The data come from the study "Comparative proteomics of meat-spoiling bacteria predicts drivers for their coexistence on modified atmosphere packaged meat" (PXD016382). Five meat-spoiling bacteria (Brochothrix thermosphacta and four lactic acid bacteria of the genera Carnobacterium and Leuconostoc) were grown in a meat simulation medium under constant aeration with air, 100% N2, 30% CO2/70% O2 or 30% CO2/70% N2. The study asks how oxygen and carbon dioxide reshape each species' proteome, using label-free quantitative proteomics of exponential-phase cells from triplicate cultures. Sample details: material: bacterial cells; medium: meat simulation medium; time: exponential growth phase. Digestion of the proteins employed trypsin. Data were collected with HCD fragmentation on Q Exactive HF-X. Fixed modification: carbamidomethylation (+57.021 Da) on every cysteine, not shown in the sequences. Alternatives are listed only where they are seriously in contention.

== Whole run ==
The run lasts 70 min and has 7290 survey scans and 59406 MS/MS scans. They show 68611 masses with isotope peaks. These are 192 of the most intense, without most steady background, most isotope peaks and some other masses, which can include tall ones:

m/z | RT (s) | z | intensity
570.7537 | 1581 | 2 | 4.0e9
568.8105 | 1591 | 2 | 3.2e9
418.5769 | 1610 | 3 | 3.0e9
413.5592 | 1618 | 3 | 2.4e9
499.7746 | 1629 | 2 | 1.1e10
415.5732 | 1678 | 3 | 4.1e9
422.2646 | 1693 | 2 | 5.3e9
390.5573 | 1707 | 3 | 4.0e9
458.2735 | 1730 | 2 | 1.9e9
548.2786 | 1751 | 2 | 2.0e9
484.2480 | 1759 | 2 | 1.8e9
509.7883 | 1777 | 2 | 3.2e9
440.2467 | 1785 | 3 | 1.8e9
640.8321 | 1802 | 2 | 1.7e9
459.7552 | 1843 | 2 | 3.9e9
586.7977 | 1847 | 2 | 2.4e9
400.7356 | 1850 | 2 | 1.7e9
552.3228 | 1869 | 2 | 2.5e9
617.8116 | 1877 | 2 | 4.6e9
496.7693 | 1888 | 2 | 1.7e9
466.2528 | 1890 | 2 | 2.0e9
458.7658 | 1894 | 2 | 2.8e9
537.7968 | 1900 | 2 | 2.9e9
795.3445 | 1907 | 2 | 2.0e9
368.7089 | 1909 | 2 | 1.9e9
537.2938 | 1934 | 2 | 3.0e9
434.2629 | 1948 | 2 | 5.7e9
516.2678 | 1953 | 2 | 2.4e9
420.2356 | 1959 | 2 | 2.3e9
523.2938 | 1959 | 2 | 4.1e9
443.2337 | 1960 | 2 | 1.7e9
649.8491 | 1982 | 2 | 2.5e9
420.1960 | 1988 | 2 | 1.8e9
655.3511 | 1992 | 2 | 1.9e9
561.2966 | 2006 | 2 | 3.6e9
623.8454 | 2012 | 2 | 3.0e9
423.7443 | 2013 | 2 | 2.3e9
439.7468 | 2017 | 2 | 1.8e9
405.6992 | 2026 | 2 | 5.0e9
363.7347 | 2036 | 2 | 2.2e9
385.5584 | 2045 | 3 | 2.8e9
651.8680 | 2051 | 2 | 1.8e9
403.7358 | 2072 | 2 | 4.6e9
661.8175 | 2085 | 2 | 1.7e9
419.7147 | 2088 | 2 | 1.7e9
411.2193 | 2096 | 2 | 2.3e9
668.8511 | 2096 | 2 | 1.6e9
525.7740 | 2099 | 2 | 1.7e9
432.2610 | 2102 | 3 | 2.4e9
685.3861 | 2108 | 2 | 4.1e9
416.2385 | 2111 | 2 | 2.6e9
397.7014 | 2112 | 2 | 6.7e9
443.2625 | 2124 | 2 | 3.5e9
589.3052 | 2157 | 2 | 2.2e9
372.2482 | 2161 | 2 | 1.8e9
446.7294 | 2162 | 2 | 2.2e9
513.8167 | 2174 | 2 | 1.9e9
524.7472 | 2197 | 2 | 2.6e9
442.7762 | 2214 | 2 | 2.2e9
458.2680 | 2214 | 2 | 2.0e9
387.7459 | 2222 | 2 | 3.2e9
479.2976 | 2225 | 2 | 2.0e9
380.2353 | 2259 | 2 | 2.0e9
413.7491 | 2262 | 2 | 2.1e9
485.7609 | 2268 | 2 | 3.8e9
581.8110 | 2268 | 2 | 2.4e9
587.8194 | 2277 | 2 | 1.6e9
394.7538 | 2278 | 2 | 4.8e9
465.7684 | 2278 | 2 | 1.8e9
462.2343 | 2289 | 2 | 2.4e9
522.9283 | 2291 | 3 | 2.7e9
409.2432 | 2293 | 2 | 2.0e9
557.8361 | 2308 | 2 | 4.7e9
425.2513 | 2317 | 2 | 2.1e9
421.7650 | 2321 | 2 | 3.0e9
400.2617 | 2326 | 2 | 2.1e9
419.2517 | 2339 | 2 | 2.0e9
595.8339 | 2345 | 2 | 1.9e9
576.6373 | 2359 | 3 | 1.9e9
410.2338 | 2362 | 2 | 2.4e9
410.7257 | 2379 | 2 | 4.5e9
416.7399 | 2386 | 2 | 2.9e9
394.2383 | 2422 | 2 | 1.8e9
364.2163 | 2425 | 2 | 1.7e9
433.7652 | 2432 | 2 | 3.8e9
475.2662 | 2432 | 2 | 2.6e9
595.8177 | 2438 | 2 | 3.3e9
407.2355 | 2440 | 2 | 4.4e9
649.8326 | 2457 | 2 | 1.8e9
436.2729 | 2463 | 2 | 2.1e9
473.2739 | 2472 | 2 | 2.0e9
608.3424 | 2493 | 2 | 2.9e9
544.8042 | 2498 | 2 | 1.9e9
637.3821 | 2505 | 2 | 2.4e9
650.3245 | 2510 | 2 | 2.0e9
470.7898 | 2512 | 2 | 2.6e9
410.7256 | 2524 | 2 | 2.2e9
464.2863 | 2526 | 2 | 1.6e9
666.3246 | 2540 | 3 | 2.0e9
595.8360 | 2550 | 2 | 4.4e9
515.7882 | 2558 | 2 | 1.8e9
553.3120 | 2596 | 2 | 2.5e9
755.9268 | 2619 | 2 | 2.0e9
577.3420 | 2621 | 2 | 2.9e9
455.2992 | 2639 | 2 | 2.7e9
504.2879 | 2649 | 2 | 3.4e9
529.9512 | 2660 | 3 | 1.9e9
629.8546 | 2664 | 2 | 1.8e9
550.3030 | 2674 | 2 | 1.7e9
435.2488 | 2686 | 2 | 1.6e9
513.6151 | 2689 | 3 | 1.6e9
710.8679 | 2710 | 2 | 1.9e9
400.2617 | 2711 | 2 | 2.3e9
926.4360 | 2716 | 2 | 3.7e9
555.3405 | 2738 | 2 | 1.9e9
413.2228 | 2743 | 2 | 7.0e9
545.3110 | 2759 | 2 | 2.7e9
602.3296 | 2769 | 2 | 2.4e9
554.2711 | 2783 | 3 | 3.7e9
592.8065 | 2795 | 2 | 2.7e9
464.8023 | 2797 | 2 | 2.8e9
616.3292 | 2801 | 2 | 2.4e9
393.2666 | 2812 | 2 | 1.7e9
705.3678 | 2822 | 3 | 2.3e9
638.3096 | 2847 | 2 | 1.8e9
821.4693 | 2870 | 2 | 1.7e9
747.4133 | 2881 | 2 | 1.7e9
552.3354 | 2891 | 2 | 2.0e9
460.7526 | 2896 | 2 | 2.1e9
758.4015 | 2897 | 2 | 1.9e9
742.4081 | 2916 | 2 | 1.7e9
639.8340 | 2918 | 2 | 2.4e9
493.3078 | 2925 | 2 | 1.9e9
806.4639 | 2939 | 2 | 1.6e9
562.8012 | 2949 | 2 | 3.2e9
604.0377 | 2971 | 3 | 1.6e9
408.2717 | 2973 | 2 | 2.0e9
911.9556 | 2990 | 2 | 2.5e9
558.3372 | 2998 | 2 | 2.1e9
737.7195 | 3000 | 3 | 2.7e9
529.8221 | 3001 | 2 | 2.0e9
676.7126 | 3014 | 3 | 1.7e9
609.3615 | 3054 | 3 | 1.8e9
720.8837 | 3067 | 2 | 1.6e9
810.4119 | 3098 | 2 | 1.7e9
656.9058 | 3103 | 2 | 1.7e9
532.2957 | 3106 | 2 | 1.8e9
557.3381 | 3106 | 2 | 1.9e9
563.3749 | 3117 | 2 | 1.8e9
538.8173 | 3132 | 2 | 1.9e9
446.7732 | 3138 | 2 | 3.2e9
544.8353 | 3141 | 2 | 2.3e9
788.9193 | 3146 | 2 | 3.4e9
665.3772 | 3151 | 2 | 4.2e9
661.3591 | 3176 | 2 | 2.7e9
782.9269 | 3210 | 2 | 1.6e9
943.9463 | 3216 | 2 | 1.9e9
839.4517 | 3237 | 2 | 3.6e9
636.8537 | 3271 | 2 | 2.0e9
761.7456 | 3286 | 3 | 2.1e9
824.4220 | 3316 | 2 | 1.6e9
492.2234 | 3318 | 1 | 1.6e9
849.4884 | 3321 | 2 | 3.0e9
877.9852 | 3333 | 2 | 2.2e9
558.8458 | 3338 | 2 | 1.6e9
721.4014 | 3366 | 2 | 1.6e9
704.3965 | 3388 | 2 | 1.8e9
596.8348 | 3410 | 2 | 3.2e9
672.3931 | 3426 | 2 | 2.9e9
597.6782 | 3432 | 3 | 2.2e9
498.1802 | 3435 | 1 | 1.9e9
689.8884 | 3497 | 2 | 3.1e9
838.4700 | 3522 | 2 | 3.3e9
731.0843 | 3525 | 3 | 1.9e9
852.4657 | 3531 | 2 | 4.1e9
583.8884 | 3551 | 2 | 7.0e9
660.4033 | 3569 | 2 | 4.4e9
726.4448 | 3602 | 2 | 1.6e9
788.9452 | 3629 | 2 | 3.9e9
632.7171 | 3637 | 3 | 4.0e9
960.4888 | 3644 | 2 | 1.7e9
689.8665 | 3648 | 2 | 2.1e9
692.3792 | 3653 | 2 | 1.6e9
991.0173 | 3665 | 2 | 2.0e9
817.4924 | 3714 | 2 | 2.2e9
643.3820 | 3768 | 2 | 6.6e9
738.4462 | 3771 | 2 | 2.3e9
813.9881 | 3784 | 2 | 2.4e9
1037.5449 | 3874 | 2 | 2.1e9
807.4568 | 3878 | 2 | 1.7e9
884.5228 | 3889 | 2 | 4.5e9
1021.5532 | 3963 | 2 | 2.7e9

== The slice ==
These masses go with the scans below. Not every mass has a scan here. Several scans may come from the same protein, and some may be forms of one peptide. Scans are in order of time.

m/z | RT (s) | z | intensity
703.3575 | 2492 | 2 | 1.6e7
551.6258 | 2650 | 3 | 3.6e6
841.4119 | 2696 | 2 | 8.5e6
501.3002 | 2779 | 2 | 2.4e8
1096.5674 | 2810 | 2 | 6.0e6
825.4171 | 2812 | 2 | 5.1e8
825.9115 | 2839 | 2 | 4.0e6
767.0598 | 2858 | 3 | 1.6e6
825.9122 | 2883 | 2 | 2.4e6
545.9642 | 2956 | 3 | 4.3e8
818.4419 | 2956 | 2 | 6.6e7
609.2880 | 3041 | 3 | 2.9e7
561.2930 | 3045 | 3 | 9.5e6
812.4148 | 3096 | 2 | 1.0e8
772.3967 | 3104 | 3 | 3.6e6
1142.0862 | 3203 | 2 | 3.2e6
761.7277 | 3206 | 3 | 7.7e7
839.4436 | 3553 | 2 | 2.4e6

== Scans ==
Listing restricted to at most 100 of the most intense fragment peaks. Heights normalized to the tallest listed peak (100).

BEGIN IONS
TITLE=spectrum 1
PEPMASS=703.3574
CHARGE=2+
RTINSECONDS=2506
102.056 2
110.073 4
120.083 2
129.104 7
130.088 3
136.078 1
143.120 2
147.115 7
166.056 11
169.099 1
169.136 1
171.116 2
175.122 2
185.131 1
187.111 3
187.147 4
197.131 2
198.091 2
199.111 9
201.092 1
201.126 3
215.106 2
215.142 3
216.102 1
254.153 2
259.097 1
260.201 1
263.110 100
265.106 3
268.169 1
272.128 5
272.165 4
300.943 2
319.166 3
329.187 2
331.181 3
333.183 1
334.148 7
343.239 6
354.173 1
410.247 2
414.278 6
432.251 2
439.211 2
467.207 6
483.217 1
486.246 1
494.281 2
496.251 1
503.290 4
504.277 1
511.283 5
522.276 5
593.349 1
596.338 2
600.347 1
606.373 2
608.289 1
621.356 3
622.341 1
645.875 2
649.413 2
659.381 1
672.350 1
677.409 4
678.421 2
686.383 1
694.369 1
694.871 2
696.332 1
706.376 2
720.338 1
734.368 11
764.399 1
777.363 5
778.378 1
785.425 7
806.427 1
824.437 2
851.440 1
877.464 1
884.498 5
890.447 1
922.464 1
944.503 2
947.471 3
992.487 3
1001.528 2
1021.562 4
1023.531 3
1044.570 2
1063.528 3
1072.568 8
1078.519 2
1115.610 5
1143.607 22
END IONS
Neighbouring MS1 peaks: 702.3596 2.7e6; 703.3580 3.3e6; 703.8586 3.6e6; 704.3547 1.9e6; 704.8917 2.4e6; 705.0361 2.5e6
Fragment annotation: 166.056 = y1+ +M(+15.99), 263.110 = y2+ +P, 334.148 = y3+ +A, 672.350 = y7+, 467.207 = b5+, 734.368 = b8+ +PGL, 944.503 = b10+ +PL, 1001.528 = b11+ +G, 1072.568 = b12+ +A, 1143.607 = b13+ +A, 102.056 = y1-CH4SO+, 199.111 = y2-CH4SO+, 439.211 = a5+, 706.376 = a8+, 1044.570 = a12+, 1115.610 = a13+, 143.120 = int(GL-CO), 169.099 = int(AP), 171.116 = int(GL), 268.169 = int(PGL), 410.247 = int(PLGAA), 110.073 = Imm-H
Best hit: ANSGHPGLPLGAAPM(+15.99)
Probability correct: 0.95
Not ruled out: nothing close
From: Transketolase (tkt, A0A1D2K664)

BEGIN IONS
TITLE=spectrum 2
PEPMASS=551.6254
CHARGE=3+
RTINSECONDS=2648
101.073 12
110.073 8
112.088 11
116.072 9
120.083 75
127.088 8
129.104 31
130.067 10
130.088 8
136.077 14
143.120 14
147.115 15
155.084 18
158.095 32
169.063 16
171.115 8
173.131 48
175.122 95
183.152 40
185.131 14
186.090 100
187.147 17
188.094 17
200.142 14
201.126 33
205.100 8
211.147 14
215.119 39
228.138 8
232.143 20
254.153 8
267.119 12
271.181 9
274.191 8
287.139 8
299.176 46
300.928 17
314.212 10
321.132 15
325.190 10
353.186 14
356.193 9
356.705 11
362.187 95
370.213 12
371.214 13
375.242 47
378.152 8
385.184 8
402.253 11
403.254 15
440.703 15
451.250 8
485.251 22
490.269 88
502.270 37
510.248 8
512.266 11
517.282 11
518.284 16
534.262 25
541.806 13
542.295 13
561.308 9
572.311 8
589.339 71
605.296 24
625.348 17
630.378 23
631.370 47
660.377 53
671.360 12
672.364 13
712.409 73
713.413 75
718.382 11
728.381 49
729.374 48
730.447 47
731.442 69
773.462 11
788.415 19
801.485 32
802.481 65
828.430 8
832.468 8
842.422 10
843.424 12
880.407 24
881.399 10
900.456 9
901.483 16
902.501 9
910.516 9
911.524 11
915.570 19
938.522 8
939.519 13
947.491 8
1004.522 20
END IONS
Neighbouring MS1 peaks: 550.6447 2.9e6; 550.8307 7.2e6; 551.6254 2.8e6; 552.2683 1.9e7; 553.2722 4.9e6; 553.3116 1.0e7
Fragment annotation: 175.122 = y1+ +R, 375.242 = y3+ +SI, 490.269 = y4+ +N(+0.98), 589.339 = y5+ +V, 660.377 = y6+ +A, 773.462 = y7+ +L, 880.407 = b7+, 440.703 = b7++, 158.095 = y1-NH3+, 271.181 = y2-NH3+, 572.311 = y5-NH3+, 671.360 = y12-NH3++, 267.119 = a2+, 101.073 = Imm-Q, 112.088 = Imm-R-NH3, 120.083 = Imm-F
Best hit: M(+15.99)FDKVDQLAVN(+0.98)SIR
Probability correct: 0.99
Not ruled out: nothing close
From: Transketolase (tkt, A0A1D2K664)

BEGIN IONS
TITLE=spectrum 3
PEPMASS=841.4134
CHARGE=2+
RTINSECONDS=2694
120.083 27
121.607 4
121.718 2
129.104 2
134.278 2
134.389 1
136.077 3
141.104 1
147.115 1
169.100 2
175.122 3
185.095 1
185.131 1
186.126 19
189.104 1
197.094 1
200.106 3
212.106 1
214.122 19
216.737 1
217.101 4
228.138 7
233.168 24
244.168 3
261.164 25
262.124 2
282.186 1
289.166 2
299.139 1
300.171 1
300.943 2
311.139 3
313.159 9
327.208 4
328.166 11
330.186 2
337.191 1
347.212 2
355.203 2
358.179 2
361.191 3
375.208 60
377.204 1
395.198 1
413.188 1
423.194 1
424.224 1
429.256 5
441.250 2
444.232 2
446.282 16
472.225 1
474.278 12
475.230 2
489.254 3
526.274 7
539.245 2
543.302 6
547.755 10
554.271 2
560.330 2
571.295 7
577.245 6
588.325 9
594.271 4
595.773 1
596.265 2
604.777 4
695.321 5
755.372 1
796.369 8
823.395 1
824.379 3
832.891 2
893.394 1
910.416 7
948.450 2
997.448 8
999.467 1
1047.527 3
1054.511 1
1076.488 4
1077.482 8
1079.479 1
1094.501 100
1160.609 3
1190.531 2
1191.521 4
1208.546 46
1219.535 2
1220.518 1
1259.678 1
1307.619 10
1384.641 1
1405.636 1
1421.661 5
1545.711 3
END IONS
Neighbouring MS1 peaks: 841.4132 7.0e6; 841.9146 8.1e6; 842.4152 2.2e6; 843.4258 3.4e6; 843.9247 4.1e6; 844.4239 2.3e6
Fragment annotation: 175.122 = y1+ +R, 289.166 = y2+ +N, 594.271 = y4+ +W(+31.99)S, 695.321 = y5+ +T, 796.369 = y6+ +T, 910.416 = y7+ +N, 997.448 = y8+ +S, 1094.501 = y9+ +P, 547.755 = y9++, 1208.546 = y10+ +N, 604.777 = y10++, 1307.619 = y11+ +V, 1421.661 = y12+ +N, 261.164 = b2+ +FL, 375.208 = b3+ +N, 474.278 = b4+ +V, 588.325 = b5+ +N, 577.245 = y4-NH3+, 893.394 = y7-NH3+, 1076.488 = y9-H2O+, 1077.482 = y9-NH3+, 539.245 = y9-NH3++, 1190.531 = y10-H2O+, 1191.521 = y10-NH3+, 595.773 = y10-H2O++, 596.265 = y10-NH3++, 358.179 = b3-NH3+, 571.295 = b5-NH3+, 233.168 = a2+, 347.212 = a3+, 446.282 = a4+, 560.330 = a5+, 832.891 = precursor-NH3++, 185.095 = int(PS), 186.126 = int(NV-CO), 212.106 = int(NP), 214.122 = int(NV), 228.138 = int(LN), 299.139 = int(NPS), 327.208 = int(LNV), 328.166 = int(NVN), 441.250 = int(LNVN), 120.083 = Imm-F
Best hit: FLNVNPSNTTW(+31.99)SNR
Probability correct: 0.90
Not ruled out: nothing close
From: Transketolase (tkt, A0A1D2K664)

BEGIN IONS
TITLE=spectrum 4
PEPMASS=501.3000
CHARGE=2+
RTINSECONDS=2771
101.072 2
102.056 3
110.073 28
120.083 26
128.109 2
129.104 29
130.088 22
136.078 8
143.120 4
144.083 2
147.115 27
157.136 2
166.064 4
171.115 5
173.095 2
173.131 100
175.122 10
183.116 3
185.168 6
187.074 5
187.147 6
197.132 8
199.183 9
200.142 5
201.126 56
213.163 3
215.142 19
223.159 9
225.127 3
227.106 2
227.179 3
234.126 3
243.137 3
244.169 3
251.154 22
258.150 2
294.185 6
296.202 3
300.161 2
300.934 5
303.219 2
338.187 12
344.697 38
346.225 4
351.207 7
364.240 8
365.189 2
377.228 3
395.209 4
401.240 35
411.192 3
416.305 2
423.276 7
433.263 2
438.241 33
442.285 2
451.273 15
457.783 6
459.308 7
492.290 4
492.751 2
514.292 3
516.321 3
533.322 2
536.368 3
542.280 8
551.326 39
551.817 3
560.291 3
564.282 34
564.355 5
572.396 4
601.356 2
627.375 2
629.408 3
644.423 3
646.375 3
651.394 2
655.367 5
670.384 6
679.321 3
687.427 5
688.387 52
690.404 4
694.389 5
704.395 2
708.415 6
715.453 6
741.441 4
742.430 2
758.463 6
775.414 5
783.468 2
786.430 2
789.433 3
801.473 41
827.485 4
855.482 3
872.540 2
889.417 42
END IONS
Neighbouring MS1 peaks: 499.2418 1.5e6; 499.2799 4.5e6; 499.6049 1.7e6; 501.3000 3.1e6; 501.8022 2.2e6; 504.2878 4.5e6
Fragment annotation: 147.115 = y1+ +K, 294.185 = y2+ +F, 351.207 = y3+ +G, 438.241 = y4+ +S, 551.326 = y5+ +L, 688.387 = y6+ +H, 344.697 = y6++, 801.473 = y7+ +L, 401.240 = y7++, 457.783 = y8++ +L, 201.126 = b2+ +SL, 451.273 = b4+ +LH, 564.355 = b5+ +L, 651.394 = b6+ +S, 708.415 = b7+ +G, 855.482 = b8+ +F, 129.104 = y1-H2O+, 130.088 = y1-NH3+, 783.468 = y7-H2O+, 183.116 = b2-H2O+, 296.202 = b3-H2O+, 433.263 = b4-H2O+, 690.404 = b7-H2O+, 173.131 = a2+, 423.276 = a4+, 827.485 = a8+, 492.290 = precursor-H2O++, 199.183 = int(LL-CO), 223.159 = int(LH-CO), 227.179 = int(LL), 251.154 = int(LH), 258.150 = int(LSG), 338.187 = int(HLS), 364.240 = int(LLH), 395.209 = int(HLSG), 110.073 = Imm-H, 120.083 = Imm-F
Best hit: SLLHLSGFK
Probability correct: 0.99
Not ruled out: nothing close
From: Transketolase (tkt, A0A1D2K664)

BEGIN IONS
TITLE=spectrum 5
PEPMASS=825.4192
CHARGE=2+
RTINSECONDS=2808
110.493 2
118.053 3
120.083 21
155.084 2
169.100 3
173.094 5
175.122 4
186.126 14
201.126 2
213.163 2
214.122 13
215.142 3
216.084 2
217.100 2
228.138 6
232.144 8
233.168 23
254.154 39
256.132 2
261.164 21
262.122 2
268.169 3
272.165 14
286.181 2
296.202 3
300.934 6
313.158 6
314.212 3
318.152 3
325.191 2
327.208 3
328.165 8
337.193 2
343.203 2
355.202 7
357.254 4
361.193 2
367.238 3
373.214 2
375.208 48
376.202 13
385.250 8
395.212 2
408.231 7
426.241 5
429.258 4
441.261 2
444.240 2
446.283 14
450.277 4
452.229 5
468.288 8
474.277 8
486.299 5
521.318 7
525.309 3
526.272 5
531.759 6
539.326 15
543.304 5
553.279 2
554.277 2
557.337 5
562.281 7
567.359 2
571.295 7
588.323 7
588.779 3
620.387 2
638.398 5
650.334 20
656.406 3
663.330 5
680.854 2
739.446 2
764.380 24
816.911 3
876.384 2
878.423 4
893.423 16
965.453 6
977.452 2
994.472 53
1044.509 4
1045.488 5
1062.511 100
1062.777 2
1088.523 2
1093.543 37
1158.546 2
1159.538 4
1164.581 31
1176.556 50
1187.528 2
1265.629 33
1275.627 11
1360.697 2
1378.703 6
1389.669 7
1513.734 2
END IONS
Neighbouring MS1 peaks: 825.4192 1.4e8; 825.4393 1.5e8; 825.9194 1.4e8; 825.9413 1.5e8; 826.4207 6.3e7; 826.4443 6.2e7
Against scan 3, this peptide measures about 31.99 Da lighter. Recurring here: that scan's b2+, b3+, b4+, b5+ and y1+. Shifted by that mass: scan 3's y4+ to 562.281, y5+ to 663.330, y6+ to 764.380, y7+ to 878.423, y8+ to 965.453.
Fragment annotation: 175.122 = y1+ +R, 376.202 = y3+ +SN, 562.281 = y4+ +W, 663.330 = y5+ +T, 764.380 = y6+ +T, 878.423 = y7+ +N, 965.453 = y8+ +S, 1062.511 = y9+ +P, 531.759 = y9++, 1176.556 = y10+ +N, 588.779 = y10++, 1275.627 = y11+ +V, 1389.669 = y12+ +N, 261.164 = b2+ +FL, 375.208 = b3+ +N, 474.277 = b4+ +V, 588.323 = b5+ +N, 1044.509 = y9-H2O+, 1045.488 = y9-NH3+, 1158.546 = y10-H2O+, 1159.538 = y10-NH3+, 571.295 = b5-NH3+, 233.168 = a2+, 446.283 = a4+, 186.126 = int(NV-CO), 214.122 = int(NV), 228.138 = int(LN), 327.208 = int(LNV), 328.165 = int(NVN), 120.083 = Imm-F
Best hit: FLNVNPSNTTWSNR
Probability correct: 0.99
Not ruled out: nothing close
From: Transketolase (tkt, A0A1D2K664)
Probable second peptide in the scan: ATVLTAVTENPTGYGR, 2+, precursor 825.44. Ions: 173.094 = b2+, 232.144 = y2+, 272.165 = b3+, 385.250 = b4+, 395.212 = y3+, 452.229 = y4+, 486.299 = b5+, 553.279 = y5+, 557.337 = b6+, 650.334 = y6+, 656.406 = b7+, 893.423 = y8+, 994.472 = y9+, 1093.543 = y10+, 1164.581 = y11+, 1265.629 = y12+

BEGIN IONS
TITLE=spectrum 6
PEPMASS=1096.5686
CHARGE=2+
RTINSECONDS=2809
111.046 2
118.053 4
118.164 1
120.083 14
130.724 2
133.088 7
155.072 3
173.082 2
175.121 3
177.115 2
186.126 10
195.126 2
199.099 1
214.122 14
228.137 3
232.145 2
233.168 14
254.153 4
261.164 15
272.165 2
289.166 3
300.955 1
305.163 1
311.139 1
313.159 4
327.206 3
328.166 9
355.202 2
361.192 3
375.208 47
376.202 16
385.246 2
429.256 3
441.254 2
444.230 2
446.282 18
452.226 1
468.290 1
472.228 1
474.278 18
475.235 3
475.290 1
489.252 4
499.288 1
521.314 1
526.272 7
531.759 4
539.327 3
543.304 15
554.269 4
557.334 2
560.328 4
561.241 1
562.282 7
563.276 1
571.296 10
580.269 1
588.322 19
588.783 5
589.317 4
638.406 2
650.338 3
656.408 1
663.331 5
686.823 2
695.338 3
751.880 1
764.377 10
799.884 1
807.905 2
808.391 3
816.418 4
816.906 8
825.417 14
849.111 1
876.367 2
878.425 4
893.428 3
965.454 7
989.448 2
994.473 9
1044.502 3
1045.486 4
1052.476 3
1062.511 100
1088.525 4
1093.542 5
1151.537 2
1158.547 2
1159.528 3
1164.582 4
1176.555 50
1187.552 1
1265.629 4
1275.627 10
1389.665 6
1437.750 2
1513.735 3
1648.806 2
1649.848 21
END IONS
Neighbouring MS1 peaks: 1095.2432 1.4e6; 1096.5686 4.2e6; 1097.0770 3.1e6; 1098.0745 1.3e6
Compared with scan 5, this peptide measures about 542.30 Da heavier. The peaks in common include scan 5's y7+, y8+, y9+, y9++, y10+, y10++, y11+ and y12+.
Fragment annotation: 175.121 = y1+ +R, 289.166 = y2+ +N, 376.202 = y3+ +S, 562.282 = y4+ +W, 663.331 = y5+ +T, 764.377 = y6+ +T, 878.425 = y7+ +N, 965.454 = y8+ +S, 1062.511 = y9+ +P, 531.759 = y9++, 1176.555 = y10+ +N, 588.783 = y10++, 1275.627 = y11+ +V, 1389.665 = y12+ +N, 695.338 = y12++, 751.880 = y13++ +L, 825.417 = y14++ +F, 1044.502 = y9-H2O+, 1045.486 = y9-NH3+, 1158.547 = y10-H2O+, 1159.528 = y10-NH3+, 580.269 = y10-NH3++, 686.823 = y12-NH3++, 816.418 = y14-H2O++, 816.906 = y14-NH3++, 186.126 = int(NV-CO), 214.122 = int(NV), 228.137 = int(LN), 233.168 = int(FL-CO), 261.164 = int(FL), 327.206 = int(LNV), 328.166 = int(NVN), 375.208 = int(FLN), 441.254 = int(LNVN), 474.278 = int(FLNV), 120.083 = Imm-F
Best hit: LWSRFLNVNPSNTTWSNR
Probability correct: 0.99
Not ruled out: nothing close
From: Transketolase (tkt, A0A1D2K664)

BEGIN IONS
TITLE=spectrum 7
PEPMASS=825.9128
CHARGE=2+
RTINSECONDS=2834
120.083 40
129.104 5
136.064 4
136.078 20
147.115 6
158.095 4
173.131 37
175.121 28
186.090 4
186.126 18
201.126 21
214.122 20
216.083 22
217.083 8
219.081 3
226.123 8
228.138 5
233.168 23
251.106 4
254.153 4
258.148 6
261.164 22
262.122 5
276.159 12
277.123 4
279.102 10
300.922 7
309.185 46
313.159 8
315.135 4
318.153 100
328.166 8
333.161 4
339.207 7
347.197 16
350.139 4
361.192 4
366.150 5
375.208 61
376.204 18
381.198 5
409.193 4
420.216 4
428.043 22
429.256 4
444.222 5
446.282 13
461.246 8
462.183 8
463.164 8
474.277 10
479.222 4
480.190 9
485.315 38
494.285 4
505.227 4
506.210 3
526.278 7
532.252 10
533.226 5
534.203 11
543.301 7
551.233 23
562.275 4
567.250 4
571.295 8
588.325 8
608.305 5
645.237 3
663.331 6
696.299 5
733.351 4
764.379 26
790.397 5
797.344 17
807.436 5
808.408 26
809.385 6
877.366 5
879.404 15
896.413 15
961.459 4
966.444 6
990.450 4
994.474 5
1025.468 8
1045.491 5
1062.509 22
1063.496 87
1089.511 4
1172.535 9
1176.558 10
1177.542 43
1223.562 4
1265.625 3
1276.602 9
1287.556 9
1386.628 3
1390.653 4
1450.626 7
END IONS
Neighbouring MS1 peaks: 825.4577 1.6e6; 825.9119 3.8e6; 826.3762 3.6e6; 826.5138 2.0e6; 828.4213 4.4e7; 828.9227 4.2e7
Compared with scan 5, the neutral mass is about 0.99 Da heavier. Shared peaks include scan 5's b2+, b3+, b4+, b5+, y1+, y4+, y5+ and y6+. Moved by the same mass, divided by the ion's charge: scan 5's y7+ to 879.404, y8+ to 966.444, y9+ to 1063.496, y9++ to 532.252, y10+ to 1177.542.
Fragment annotation: 175.121 = y1+ +R, 562.275 = y4+ +WSN, 663.331 = y5+ +T, 764.379 = y6+ +T, 879.404 = y7+ +N(+0.98), 966.444 = y8+ +S, 1063.496 = y9+ +P, 532.252 = y9++, 1177.542 = y10+ +N, 1276.602 = y11+ +V, 1390.653 = y12+ +N, 261.164 = b2+ +FL, 375.208 = b3+ +N, 474.277 = b4+ +V, 588.325 = b5+ +N, 158.095 = y1-NH3+, 1045.491 = y9-H2O+, 571.295 = b5-NH3+, 233.168 = a2+, 446.282 = a4+, 328.166 = int(NVN), 120.083 = Imm-F
Best hit: FLNVNPSN(+0.98)TTWSNR
Probability correct: 0.99
Not ruled out: nothing close
From: Transketolase (tkt, A0A1D2K664)

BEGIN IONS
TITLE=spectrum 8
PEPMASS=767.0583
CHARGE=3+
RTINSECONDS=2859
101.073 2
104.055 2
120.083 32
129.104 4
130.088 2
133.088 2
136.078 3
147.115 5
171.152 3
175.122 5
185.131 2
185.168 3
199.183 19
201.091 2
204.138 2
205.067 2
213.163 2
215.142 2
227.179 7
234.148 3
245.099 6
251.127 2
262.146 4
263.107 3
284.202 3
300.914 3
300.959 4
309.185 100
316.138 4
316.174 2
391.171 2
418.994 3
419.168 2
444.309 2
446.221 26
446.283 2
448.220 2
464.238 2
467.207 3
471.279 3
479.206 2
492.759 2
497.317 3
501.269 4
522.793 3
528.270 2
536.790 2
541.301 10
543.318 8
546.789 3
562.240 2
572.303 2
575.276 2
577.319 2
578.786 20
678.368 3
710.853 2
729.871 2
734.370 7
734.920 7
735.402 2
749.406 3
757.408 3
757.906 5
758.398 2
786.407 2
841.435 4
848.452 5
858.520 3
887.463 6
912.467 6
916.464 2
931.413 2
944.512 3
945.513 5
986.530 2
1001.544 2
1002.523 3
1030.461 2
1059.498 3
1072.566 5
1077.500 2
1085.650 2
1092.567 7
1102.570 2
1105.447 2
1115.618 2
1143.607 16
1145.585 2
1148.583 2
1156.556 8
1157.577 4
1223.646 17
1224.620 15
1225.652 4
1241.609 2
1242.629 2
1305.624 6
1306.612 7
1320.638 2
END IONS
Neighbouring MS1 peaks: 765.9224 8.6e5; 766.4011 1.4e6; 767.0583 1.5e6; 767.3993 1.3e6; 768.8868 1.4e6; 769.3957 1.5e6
Against scan 1, this peptide measures about 893.45 Da heavier. Recurring here: that scan's b5+, b8+, b10+, b11+, b12+ and b13+. Shifted by that mass: scan 1's y1+ to 1059.498 (y8+ here), y2+ to 1156.556 (y9+ here).
Fragment annotation: 175.122 = y1+ +R, 577.319 = y4+ +LW(+15.99)S, 678.368 = y5+ +T, 841.435 = y6+ +Y, 912.467 = y7+ +A, 1059.498 = y8+ +M(+15.99), 1156.556 = y9+ +P, 578.786 = y9++, 467.207 = b5+, 734.370 = b8+ +PGL, 944.512 = b10+ +PL, 1001.544 = b11+ +G, 501.269 = b11++, 1072.566 = b12+ +A, 536.790 = b12++, 1143.607 = b13+ +A, 572.303 = b13++, 729.871 = b16++ +PM(+15.99)A, 446.221 = y3-H2O+, 448.220 = y7-NH3++, 1092.567 = y9-CH4SO+, 546.789 = y9-CH4SO++, 464.238 = b10-NH3++, 492.759 = b11-NH3++, 528.270 = b12-NH3++, 1223.646 = b14-NH3+, 1115.618 = a13+, 316.138 = int(APM(+15.99)), 479.206 = int(PM(+15.99)AY), 104.055 = Imm-M, 136.078 = Imm-Y
Best hit: ANSGHPGLPLGAAPM(+15.99)AYTLW(+15.99)SR
Probability correct: 0.70
Not ruled out: nothing close
From: Transketolase (tkt, A0A1D2K664), if the peptide is right

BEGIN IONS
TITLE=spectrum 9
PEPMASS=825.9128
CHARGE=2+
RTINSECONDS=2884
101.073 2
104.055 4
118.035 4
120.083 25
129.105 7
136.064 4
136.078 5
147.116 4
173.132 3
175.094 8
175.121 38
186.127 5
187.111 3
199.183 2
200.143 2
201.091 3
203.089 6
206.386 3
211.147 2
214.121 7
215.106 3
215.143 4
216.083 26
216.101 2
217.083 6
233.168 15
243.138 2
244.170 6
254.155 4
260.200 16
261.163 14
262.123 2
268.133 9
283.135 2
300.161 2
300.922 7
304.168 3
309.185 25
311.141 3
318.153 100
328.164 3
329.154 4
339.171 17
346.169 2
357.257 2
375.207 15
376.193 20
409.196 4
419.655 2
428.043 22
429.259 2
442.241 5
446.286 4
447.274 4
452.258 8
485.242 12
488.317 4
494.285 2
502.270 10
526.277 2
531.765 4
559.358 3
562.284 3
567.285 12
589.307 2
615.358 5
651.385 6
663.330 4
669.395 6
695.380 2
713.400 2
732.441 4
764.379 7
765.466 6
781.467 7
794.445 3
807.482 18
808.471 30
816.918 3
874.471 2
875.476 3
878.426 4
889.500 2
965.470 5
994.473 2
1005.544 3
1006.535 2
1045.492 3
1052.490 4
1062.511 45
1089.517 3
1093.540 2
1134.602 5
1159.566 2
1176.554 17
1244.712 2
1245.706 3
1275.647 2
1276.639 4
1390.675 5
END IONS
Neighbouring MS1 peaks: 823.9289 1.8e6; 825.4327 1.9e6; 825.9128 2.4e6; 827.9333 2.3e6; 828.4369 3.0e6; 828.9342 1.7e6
Same precursor as scan 7. A modification may sit on another residue here, which would move the fragments between the two sites. Recurring here: that scan's b2+, y1+, y4+, y5+ and y6+.
Fragment annotation: 175.121 = y1+ +R, 562.284 = y4+ +WSN, 663.330 = y5+ +T, 764.379 = y6+ +T, 878.426 = y7+ +N, 1062.511 = y9+ +PS, 531.765 = y9++, 1176.554 = y10+ +N, 261.163 = b2+ +FL, 376.193 = b3+ +N(+0.98), 589.307 = b5+ +VN, 1045.492 = y9-NH3+, 233.168 = a2+, 120.083 = Imm-F
Best hit: FLN(+0.98)VNPSNTTWSNR
Probability correct: 0.50
Not ruled out: FLNVN(+0.98)PSNTTWSNR, probability 0.15; FLNVNPSNTTWSNR picked at isotope +1, probability 0.05
From: Transketolase (tkt, A0A1D2K664), if the peptide is right

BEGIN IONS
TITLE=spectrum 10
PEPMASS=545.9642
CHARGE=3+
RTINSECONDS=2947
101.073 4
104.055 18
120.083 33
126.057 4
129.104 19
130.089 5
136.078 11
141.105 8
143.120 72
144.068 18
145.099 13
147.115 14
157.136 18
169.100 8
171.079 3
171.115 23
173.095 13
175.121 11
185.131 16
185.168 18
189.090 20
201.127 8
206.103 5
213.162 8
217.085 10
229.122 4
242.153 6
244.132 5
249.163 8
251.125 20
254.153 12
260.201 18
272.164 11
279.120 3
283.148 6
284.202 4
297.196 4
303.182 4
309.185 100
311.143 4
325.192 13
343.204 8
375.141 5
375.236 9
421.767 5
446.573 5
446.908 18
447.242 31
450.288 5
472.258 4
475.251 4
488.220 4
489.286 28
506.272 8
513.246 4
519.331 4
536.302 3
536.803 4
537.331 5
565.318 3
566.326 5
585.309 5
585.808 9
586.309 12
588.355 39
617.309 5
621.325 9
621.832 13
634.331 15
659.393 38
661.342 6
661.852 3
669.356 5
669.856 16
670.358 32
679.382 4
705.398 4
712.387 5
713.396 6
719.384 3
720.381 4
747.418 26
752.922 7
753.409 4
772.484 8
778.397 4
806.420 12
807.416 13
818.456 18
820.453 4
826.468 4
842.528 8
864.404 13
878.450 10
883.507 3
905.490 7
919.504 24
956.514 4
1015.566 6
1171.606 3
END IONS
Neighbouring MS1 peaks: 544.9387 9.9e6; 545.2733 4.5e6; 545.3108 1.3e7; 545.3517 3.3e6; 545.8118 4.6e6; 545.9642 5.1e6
Fragment annotation: 175.121 = y1+ +R, 489.286 = y4+ +NSI, 588.355 = y5+ +V, 659.393 = y6+ +A, 772.484 = y7+ +L, 1015.566 = y9+ +DQ, 679.382 = y12++ +DKV, 752.922 = y13++ +F, 279.120 = b2+ +MF, 864.404 = b7+, 472.258 = y4-NH3+, 883.507 = y8-NH3+, 251.125 = a2+, 343.204 = int(DKV), 101.073 = Imm-Q, 104.055 = Imm-M, 120.083 = Imm-F
Best hit: MFDKVDQLAVNSIR
Probability correct: 0.99
Not ruled out: nothing close
From: Transketolase (tkt, A0A1D2K664)
Probable second peptide in the scan: ALVSAEQMLK, 2+, precursor 545.31. Ions: 147.115 = y1+, 185.131 = b2+, 260.201 = y2+, 284.202 = b3+, 719.384 = y6+, 806.420 = y7+, 905.490 = y8+

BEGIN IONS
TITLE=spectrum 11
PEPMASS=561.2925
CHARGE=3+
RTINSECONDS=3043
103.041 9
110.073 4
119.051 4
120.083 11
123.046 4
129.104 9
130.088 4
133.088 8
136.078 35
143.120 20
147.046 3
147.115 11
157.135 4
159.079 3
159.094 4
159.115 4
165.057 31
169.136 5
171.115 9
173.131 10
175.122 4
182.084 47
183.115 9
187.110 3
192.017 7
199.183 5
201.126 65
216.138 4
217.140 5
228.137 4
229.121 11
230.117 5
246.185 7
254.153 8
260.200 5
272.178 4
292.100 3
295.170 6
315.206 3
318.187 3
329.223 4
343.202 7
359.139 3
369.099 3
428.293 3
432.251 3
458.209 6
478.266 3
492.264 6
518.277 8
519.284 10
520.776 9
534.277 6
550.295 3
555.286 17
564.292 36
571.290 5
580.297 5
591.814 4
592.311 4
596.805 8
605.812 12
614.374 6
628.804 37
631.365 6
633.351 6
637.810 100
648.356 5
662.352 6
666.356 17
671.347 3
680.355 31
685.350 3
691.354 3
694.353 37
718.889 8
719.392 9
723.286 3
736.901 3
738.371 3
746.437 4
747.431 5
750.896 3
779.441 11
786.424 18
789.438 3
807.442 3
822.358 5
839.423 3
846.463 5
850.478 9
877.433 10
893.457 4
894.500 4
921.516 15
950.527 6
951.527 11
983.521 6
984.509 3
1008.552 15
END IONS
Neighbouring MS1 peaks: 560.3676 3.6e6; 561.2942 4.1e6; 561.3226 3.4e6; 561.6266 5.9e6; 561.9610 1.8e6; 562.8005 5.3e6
Fragment annotation: 182.084 = y1+ +Y, 295.170 = y2+ +L, 518.277 = b4+, 631.365 = b5+ +L, 789.438 = b7+ +SA, 846.463 = b8+ +G, 983.521 = b9+ +H, 492.264 = b9++, 520.776 = b10++ +G, 564.292 = b11++ +S, 637.810 = b12++ +M(+15.99), 694.353 = b13++ +L, 750.896 = b14++ +L, 628.804 = b12-H2O++, 685.350 = b13-H2O++, 292.100 = int(GSM(+15.99)), 110.073 = Imm-H, 120.083 = Imm-F, 136.078 = Imm-Y
Best hit: DRFVLSAGHGSM(+15.99)LLY
Probability correct: 0.99
Not ruled out: nothing close
From: Transketolase (tkt, A0A1D2K664)

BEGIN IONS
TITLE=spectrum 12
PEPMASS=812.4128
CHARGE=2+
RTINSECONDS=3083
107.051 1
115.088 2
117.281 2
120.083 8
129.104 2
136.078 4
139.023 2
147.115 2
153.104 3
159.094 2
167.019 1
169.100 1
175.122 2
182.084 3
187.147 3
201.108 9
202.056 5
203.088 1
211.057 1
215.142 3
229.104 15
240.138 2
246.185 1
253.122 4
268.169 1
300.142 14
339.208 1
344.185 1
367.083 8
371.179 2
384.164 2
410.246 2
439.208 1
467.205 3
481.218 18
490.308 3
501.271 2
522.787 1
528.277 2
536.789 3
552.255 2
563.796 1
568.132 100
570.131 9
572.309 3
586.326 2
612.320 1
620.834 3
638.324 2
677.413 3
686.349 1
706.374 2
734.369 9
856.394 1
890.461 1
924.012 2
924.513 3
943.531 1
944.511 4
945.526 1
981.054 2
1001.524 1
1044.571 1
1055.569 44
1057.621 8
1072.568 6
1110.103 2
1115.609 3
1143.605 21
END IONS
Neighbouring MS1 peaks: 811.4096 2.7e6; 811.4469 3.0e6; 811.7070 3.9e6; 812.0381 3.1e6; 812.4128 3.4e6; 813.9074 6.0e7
Relative to scan 1, the neutral mass is about 218.11 Da heavier. Recurring here: that scan's b5+, b8+, b10+, b11+, b12+ and b13+. Moved by the same mass: scan 1's y1+ to 384.164 (y3+ here), y2+ to 481.218 (y4+ here), y3+ to 552.255 (y5+ here), y7+ to 890.461 (y9+ here).
Fragment annotation: 182.084 = y1+ +Y, 253.122 = y2+ +A, 384.164 = y3+ +M, 481.218 = y4+ +P, 552.255 = y5+ +A, 890.461 = y9+, 467.205 = b5+, 734.369 = b8+ +PGL, 944.511 = b10+ +PL, 1001.524 = b11+ +G, 501.271 = b11++, 1072.568 = b12+ +A, 536.789 = b12++, 1143.605 = b13+ +A, 572.309 = b13++, 620.834 = b14++ +P, 686.349 = b15++ +M, 528.277 = b12-NH3++, 563.796 = b13-NH3++, 612.320 = b14-NH3++, 439.208 = a5+, 706.374 = a8+, 1044.571 = a12+, 1115.609 = a13+, 240.138 = int(AAP), 268.169 = int(PGL), 300.142 = int(APM), 339.208 = int(PLGA), 371.179 = int(AAPM), 410.246 = int(PLGAA), 136.078 = Imm-Y
Best hit: ANSGHPGLPLGAAPMAY
Probability correct: 0.99
Not ruled out: nothing close
From: Transketolase (tkt, A0A1D2K664)

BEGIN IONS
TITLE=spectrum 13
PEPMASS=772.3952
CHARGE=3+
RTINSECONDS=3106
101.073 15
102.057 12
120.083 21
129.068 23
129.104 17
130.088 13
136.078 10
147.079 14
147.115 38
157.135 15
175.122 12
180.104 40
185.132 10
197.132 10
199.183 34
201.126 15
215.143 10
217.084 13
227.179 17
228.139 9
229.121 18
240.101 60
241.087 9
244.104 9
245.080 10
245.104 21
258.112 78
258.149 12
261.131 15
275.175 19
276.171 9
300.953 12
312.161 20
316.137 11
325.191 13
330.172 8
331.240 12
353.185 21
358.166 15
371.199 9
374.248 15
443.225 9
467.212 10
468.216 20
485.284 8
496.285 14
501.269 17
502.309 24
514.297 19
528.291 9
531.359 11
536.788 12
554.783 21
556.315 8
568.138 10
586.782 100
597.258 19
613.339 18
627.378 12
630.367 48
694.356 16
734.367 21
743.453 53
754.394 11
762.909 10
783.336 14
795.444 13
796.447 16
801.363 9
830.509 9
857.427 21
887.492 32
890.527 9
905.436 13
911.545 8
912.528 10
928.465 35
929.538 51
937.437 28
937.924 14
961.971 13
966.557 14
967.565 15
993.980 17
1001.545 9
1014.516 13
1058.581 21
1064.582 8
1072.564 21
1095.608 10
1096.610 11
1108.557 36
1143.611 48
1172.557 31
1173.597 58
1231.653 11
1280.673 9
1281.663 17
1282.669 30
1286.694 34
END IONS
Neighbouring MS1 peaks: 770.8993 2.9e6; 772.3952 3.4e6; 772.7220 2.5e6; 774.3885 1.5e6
Fragment annotation: 175.122 = y1+ +R, 694.356 = y5+, 857.427 = y6+ +Y, 928.465 = y7+ +A, 1172.557 = y9+ +PM(+15.99), 586.782 = y9++, 734.367 = b8+, 501.269 = b11++ +PLG, 1072.564 = b12+ +A, 536.788 = b12++, 1143.611 = b13+ +A, 1108.557 = y9-CH4SO+, 554.783 = y9-CH4SO++, 136.078 = Imm-Y
Best hit: ANSGHPGLPLGAAPM(+15.99)AYTLW(+31.99)SR
Probability correct: 0.35
Not ruled out: nothing close
From: Transketolase (tkt, A0A1D2K664), if the peptide is right

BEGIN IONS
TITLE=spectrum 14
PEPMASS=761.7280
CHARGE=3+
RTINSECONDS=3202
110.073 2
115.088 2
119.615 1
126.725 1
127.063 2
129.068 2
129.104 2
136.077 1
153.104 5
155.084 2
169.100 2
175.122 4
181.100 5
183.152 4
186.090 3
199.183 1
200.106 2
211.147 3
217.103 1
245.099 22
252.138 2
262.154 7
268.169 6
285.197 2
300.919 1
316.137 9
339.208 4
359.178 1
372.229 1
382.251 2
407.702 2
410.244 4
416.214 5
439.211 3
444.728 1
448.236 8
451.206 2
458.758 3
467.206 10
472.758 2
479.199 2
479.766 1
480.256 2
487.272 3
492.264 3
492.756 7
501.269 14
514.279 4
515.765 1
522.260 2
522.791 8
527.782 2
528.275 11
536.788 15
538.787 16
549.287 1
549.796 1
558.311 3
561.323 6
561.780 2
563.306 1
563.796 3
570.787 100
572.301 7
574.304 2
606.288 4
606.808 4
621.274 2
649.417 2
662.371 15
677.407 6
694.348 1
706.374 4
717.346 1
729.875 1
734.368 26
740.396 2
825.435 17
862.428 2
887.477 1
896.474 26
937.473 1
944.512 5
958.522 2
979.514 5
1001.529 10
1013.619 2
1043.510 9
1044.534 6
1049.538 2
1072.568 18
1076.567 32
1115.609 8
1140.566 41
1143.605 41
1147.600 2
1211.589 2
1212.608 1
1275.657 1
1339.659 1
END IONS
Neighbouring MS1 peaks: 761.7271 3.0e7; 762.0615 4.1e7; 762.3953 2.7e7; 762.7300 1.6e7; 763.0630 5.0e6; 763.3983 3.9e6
Relative to scan 1, this peptide measures about 877.46 Da heavier. Recurring here: that scan's b5+, b8+, b10+, b11+, b12+ and b13+. Moved by the same mass: that scan's y1+ to 1043.510 (y8+ here), y2+ to 1140.566 (y9+ here).
Fragment annotation: 175.122 = y1+ +R, 262.154 = y2+ +S, 448.236 = y3+ +W, 561.323 = y4+ +L, 662.371 = y5+ +T, 825.435 = y6+ +Y, 896.474 = y7+ +A, 1043.510 = y8+ +M(+15.99), 522.260 = y8++, 1140.566 = y9+ +P, 570.787 = y9++, 1339.659 = y12+ +GAA, 1049.538 = y20++, 186.090 = b2+ +AN, 467.206 = b5+ +SGH, 734.368 = b8+ +PGL, 416.214 = b9++ +P, 944.512 = b10+ +L, 472.758 = b10++, 1001.529 = b11+ +G, 501.269 = b11++, 1072.568 = b12+ +A, 536.788 = b12++, 1143.605 = b13+ +A, 572.301 = b13++, 694.348 = b15++ +PM(+15.99), 729.875 = b16++ +A, 979.514 = y8-CH4SO+, 1076.567 = y9-CH4SO+, 538.787 = y9-CH4SO++, 561.780 = y9-H2O++, 1147.600 = y10-CH4SO+, 1275.657 = y12-CH4SO+, 717.346 = b8-NH3+, 359.178 = b8-NH3++, 407.702 = b9-NH3++, 492.264 = b11-H2O++, 492.756 = b11-NH3++, 527.782 = b12-H2O++, 528.275 = b12-NH3++, 563.306 = b13-H2O++, 563.796 = b13-NH3++, 439.211 = a5+, 706.374 = a8+, 1115.609 = a13+, 740.396 = precursor-CH4SO+++, 129.068 = int(GA), 155.084 = int(PG), 169.100 = int(AP), 183.152 = int(LP-CO), 200.106 = int(GAA), 211.147 = int(LP), 217.103 = int(PM(+15.99)-CO), 245.099 = int(PM(+15.99)), 268.169 = int(PGL), 316.137 = int(APM(+15.99)), 339.208 = int(PLGA), 410.244 = int(PLGAA), 479.199 = int(PM(+15.99)AY), 110.073 = Imm-H, 136.077 = Imm-Y
Best hit: ANSGHPGLPLGAAPM(+15.99)AYTLWSR
Probability correct: 0.99
Not ruled out: nothing close
From: Transketolase (tkt, A0A1D2K664)

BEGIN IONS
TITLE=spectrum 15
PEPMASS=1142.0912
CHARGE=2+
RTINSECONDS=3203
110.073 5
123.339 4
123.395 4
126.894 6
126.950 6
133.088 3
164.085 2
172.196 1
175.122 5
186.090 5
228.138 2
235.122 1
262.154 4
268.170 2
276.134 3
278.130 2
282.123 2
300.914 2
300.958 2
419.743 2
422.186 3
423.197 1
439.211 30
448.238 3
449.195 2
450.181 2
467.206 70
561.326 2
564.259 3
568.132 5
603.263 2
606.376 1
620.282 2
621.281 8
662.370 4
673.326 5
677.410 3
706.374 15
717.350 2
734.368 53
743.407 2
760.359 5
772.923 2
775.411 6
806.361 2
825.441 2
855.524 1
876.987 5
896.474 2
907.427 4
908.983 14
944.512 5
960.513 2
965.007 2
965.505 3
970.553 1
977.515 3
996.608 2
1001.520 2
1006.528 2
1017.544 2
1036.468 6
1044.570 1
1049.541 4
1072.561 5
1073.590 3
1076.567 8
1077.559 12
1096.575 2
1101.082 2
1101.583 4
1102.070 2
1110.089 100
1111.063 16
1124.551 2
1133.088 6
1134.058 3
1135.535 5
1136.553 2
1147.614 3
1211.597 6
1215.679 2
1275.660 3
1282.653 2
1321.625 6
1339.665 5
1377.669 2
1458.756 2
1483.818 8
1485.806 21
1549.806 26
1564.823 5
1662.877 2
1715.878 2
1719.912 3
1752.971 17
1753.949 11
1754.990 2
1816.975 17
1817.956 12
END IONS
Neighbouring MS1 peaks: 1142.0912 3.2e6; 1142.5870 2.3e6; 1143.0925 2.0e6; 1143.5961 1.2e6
Same neutral mass as scan 14, at another charge and at about the same time. The peaks in common include scan 14's y2+, y3+, y4+, y5+, y6+, y7+, y12+ and y20++.
Fragment annotation: 175.122 = y1+ +R, 262.154 = y2+ +S, 448.238 = y3+ +W, 561.326 = y4+ +L, 662.370 = y5+ +T, 825.441 = y6+ +Y, 896.474 = y7+ +A, 1211.597 = y10+ +APM(+15.99), 1282.653 = y11+ +A, 1339.665 = y12+ +G, 1549.806 = y14+ +PL, 775.411 = y14++, 1662.877 = y15+ +L, 1719.912 = y16+ +G, 1816.975 = y17+ +P, 908.983 = y17++, 977.515 = y18++ +H, 1049.541 = y20++ +SG, 186.090 = b2+ +AN, 467.206 = b5+ +SGH, 564.259 = b6+ +P, 621.281 = b7+ +G, 734.368 = b8+ +L, 944.512 = b10+ +PL, 1001.520 = b11+ +G, 1072.561 = b12+ +A, 1458.756 = b16+, 1076.567 = y9-CH4SO+, 1275.660 = y12-CH4SO+, 1485.806 = y14-CH4SO+, 743.407 = y14-CH4SO++, 1752.971 = y17-CH4SO+, 876.987 = y17-CH4SO++, 1017.544 = y20-CH4SO++, 449.195 = b5-H2O+, 450.181 = b5-NH3+, 603.263 = b7-H2O+, 717.350 = b8-NH3+, 1817.956 = b19-H2O+, 439.211 = a5+, 706.374 = a8+, 1044.570 = a12+, 1110.089 = precursor-CH4SO++, 1133.088 = precursor-H2O++, 235.122 = int(HP), 268.170 = int(PGL), 282.123 = int(SGH), 110.073 = Imm-H
Best hit: ANSGHPGLPLGAAPM(+15.99)AYTLWSR
Probability correct: 0.99
Not ruled out: nothing close
From: Transketolase (tkt, A0A1D2K664)

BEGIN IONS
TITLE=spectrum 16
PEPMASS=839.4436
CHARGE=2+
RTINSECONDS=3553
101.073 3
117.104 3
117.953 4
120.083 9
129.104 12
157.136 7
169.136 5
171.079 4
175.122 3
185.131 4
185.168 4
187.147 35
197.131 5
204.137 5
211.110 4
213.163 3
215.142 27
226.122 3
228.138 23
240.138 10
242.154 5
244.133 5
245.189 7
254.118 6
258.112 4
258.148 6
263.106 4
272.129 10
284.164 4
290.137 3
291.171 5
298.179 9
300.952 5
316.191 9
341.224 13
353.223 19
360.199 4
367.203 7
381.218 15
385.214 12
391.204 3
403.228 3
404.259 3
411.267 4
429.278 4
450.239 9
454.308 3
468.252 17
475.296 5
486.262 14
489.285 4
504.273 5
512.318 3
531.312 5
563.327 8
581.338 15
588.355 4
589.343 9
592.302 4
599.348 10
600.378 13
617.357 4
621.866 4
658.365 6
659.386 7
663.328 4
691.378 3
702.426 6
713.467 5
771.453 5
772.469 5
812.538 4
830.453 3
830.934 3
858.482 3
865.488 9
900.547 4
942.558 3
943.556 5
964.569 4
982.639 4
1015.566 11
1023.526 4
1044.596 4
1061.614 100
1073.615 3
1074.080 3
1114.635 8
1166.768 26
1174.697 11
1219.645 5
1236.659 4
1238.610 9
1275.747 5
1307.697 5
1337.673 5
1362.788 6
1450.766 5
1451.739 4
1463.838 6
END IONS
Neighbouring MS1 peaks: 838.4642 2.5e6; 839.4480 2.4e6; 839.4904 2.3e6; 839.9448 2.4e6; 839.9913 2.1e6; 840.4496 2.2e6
Compared with scan 10, this peptide measures about 42.00 Da heavier. The peaks in common include that scan's y1+, y4+, y5+, y6+, y7+ and y9+.
Fragment annotation: 175.122 = y1+ +R, 489.285 = y4+ +NSI, 588.355 = y5+ +V, 659.386 = y6+ +A, 772.469 = y7+ +L, 900.547 = y8+ +Q, 1015.566 = y9+ +D, 1114.635 = y10+ +V, 621.866 = y11++ +K, 663.328 = b5+, 830.453 = precursor-H2O++, 830.934 = precursor-NH3++, 101.073 = Imm-Q, 120.083 = Imm-F
Best hit: (+42.01)-MFDKVDQLAVNSIR
Probability correct: 0.90
Not ruled out: nothing close
From: Transketolase (tkt, A0A1D2K664)

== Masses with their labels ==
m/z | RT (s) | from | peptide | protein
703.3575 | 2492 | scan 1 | ANSGHPGLPLGAAPM(+15.99) | tkt
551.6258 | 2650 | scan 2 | M(+15.99)FDKVDQLAVN(+0.98)SIR | tkt
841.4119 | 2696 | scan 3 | FLNVNPSNTTW(+31.99)SNR | tkt
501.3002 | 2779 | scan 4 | SLLHLSGFK | tkt
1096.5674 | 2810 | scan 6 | LWSRFLNVNPSNTTWSNR | tkt
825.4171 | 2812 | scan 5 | FLNVNPSNTTWSNR | tkt
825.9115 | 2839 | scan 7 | FLNVNPSN(+0.98)TTWSNR | tkt
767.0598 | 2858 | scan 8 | ANSGHPGLPLGAAPM(+15.99)AYTLW(+15.99)SR (uncertain) | tkt, if the peptide is right
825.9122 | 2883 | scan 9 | FLN(+0.98)VNPSNTTWSNR (uncertain) | tkt, if the peptide is right
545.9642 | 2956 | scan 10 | MFDKVDQLAVNSIR | tkt
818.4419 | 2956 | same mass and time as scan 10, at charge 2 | MFDKVDQLAVNSIR | tkt
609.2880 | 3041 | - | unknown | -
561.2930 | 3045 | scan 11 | DRFVLSAGHGSM(+15.99)LLY | tkt
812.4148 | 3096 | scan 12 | ANSGHPGLPLGAAPMAY | tkt
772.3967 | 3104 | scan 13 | ANSGHPGLPLGAAPM(+15.99)AYTLW(+31.99)SR (only a guess) | tkt, if the peptide is right
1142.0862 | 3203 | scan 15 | ANSGHPGLPLGAAPM(+15.99)AYTLWSR | tkt
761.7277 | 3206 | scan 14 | ANSGHPGLPLGAAPM(+15.99)AYTLWSR | tkt
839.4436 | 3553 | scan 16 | (+42.01)-MFDKVDQLAVNSIR | tkt

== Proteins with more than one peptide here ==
- Scans 1, 2, 3, 4, 5, 6, 7, 10, 11, 12, 14, 15 and 16: 8 peptides of Transketolase (tkt, A0A1D2K664). These scans cover residues 1-14 and 24-83 of its 663 residues. Scans 8, 9 and 13 may belong here too.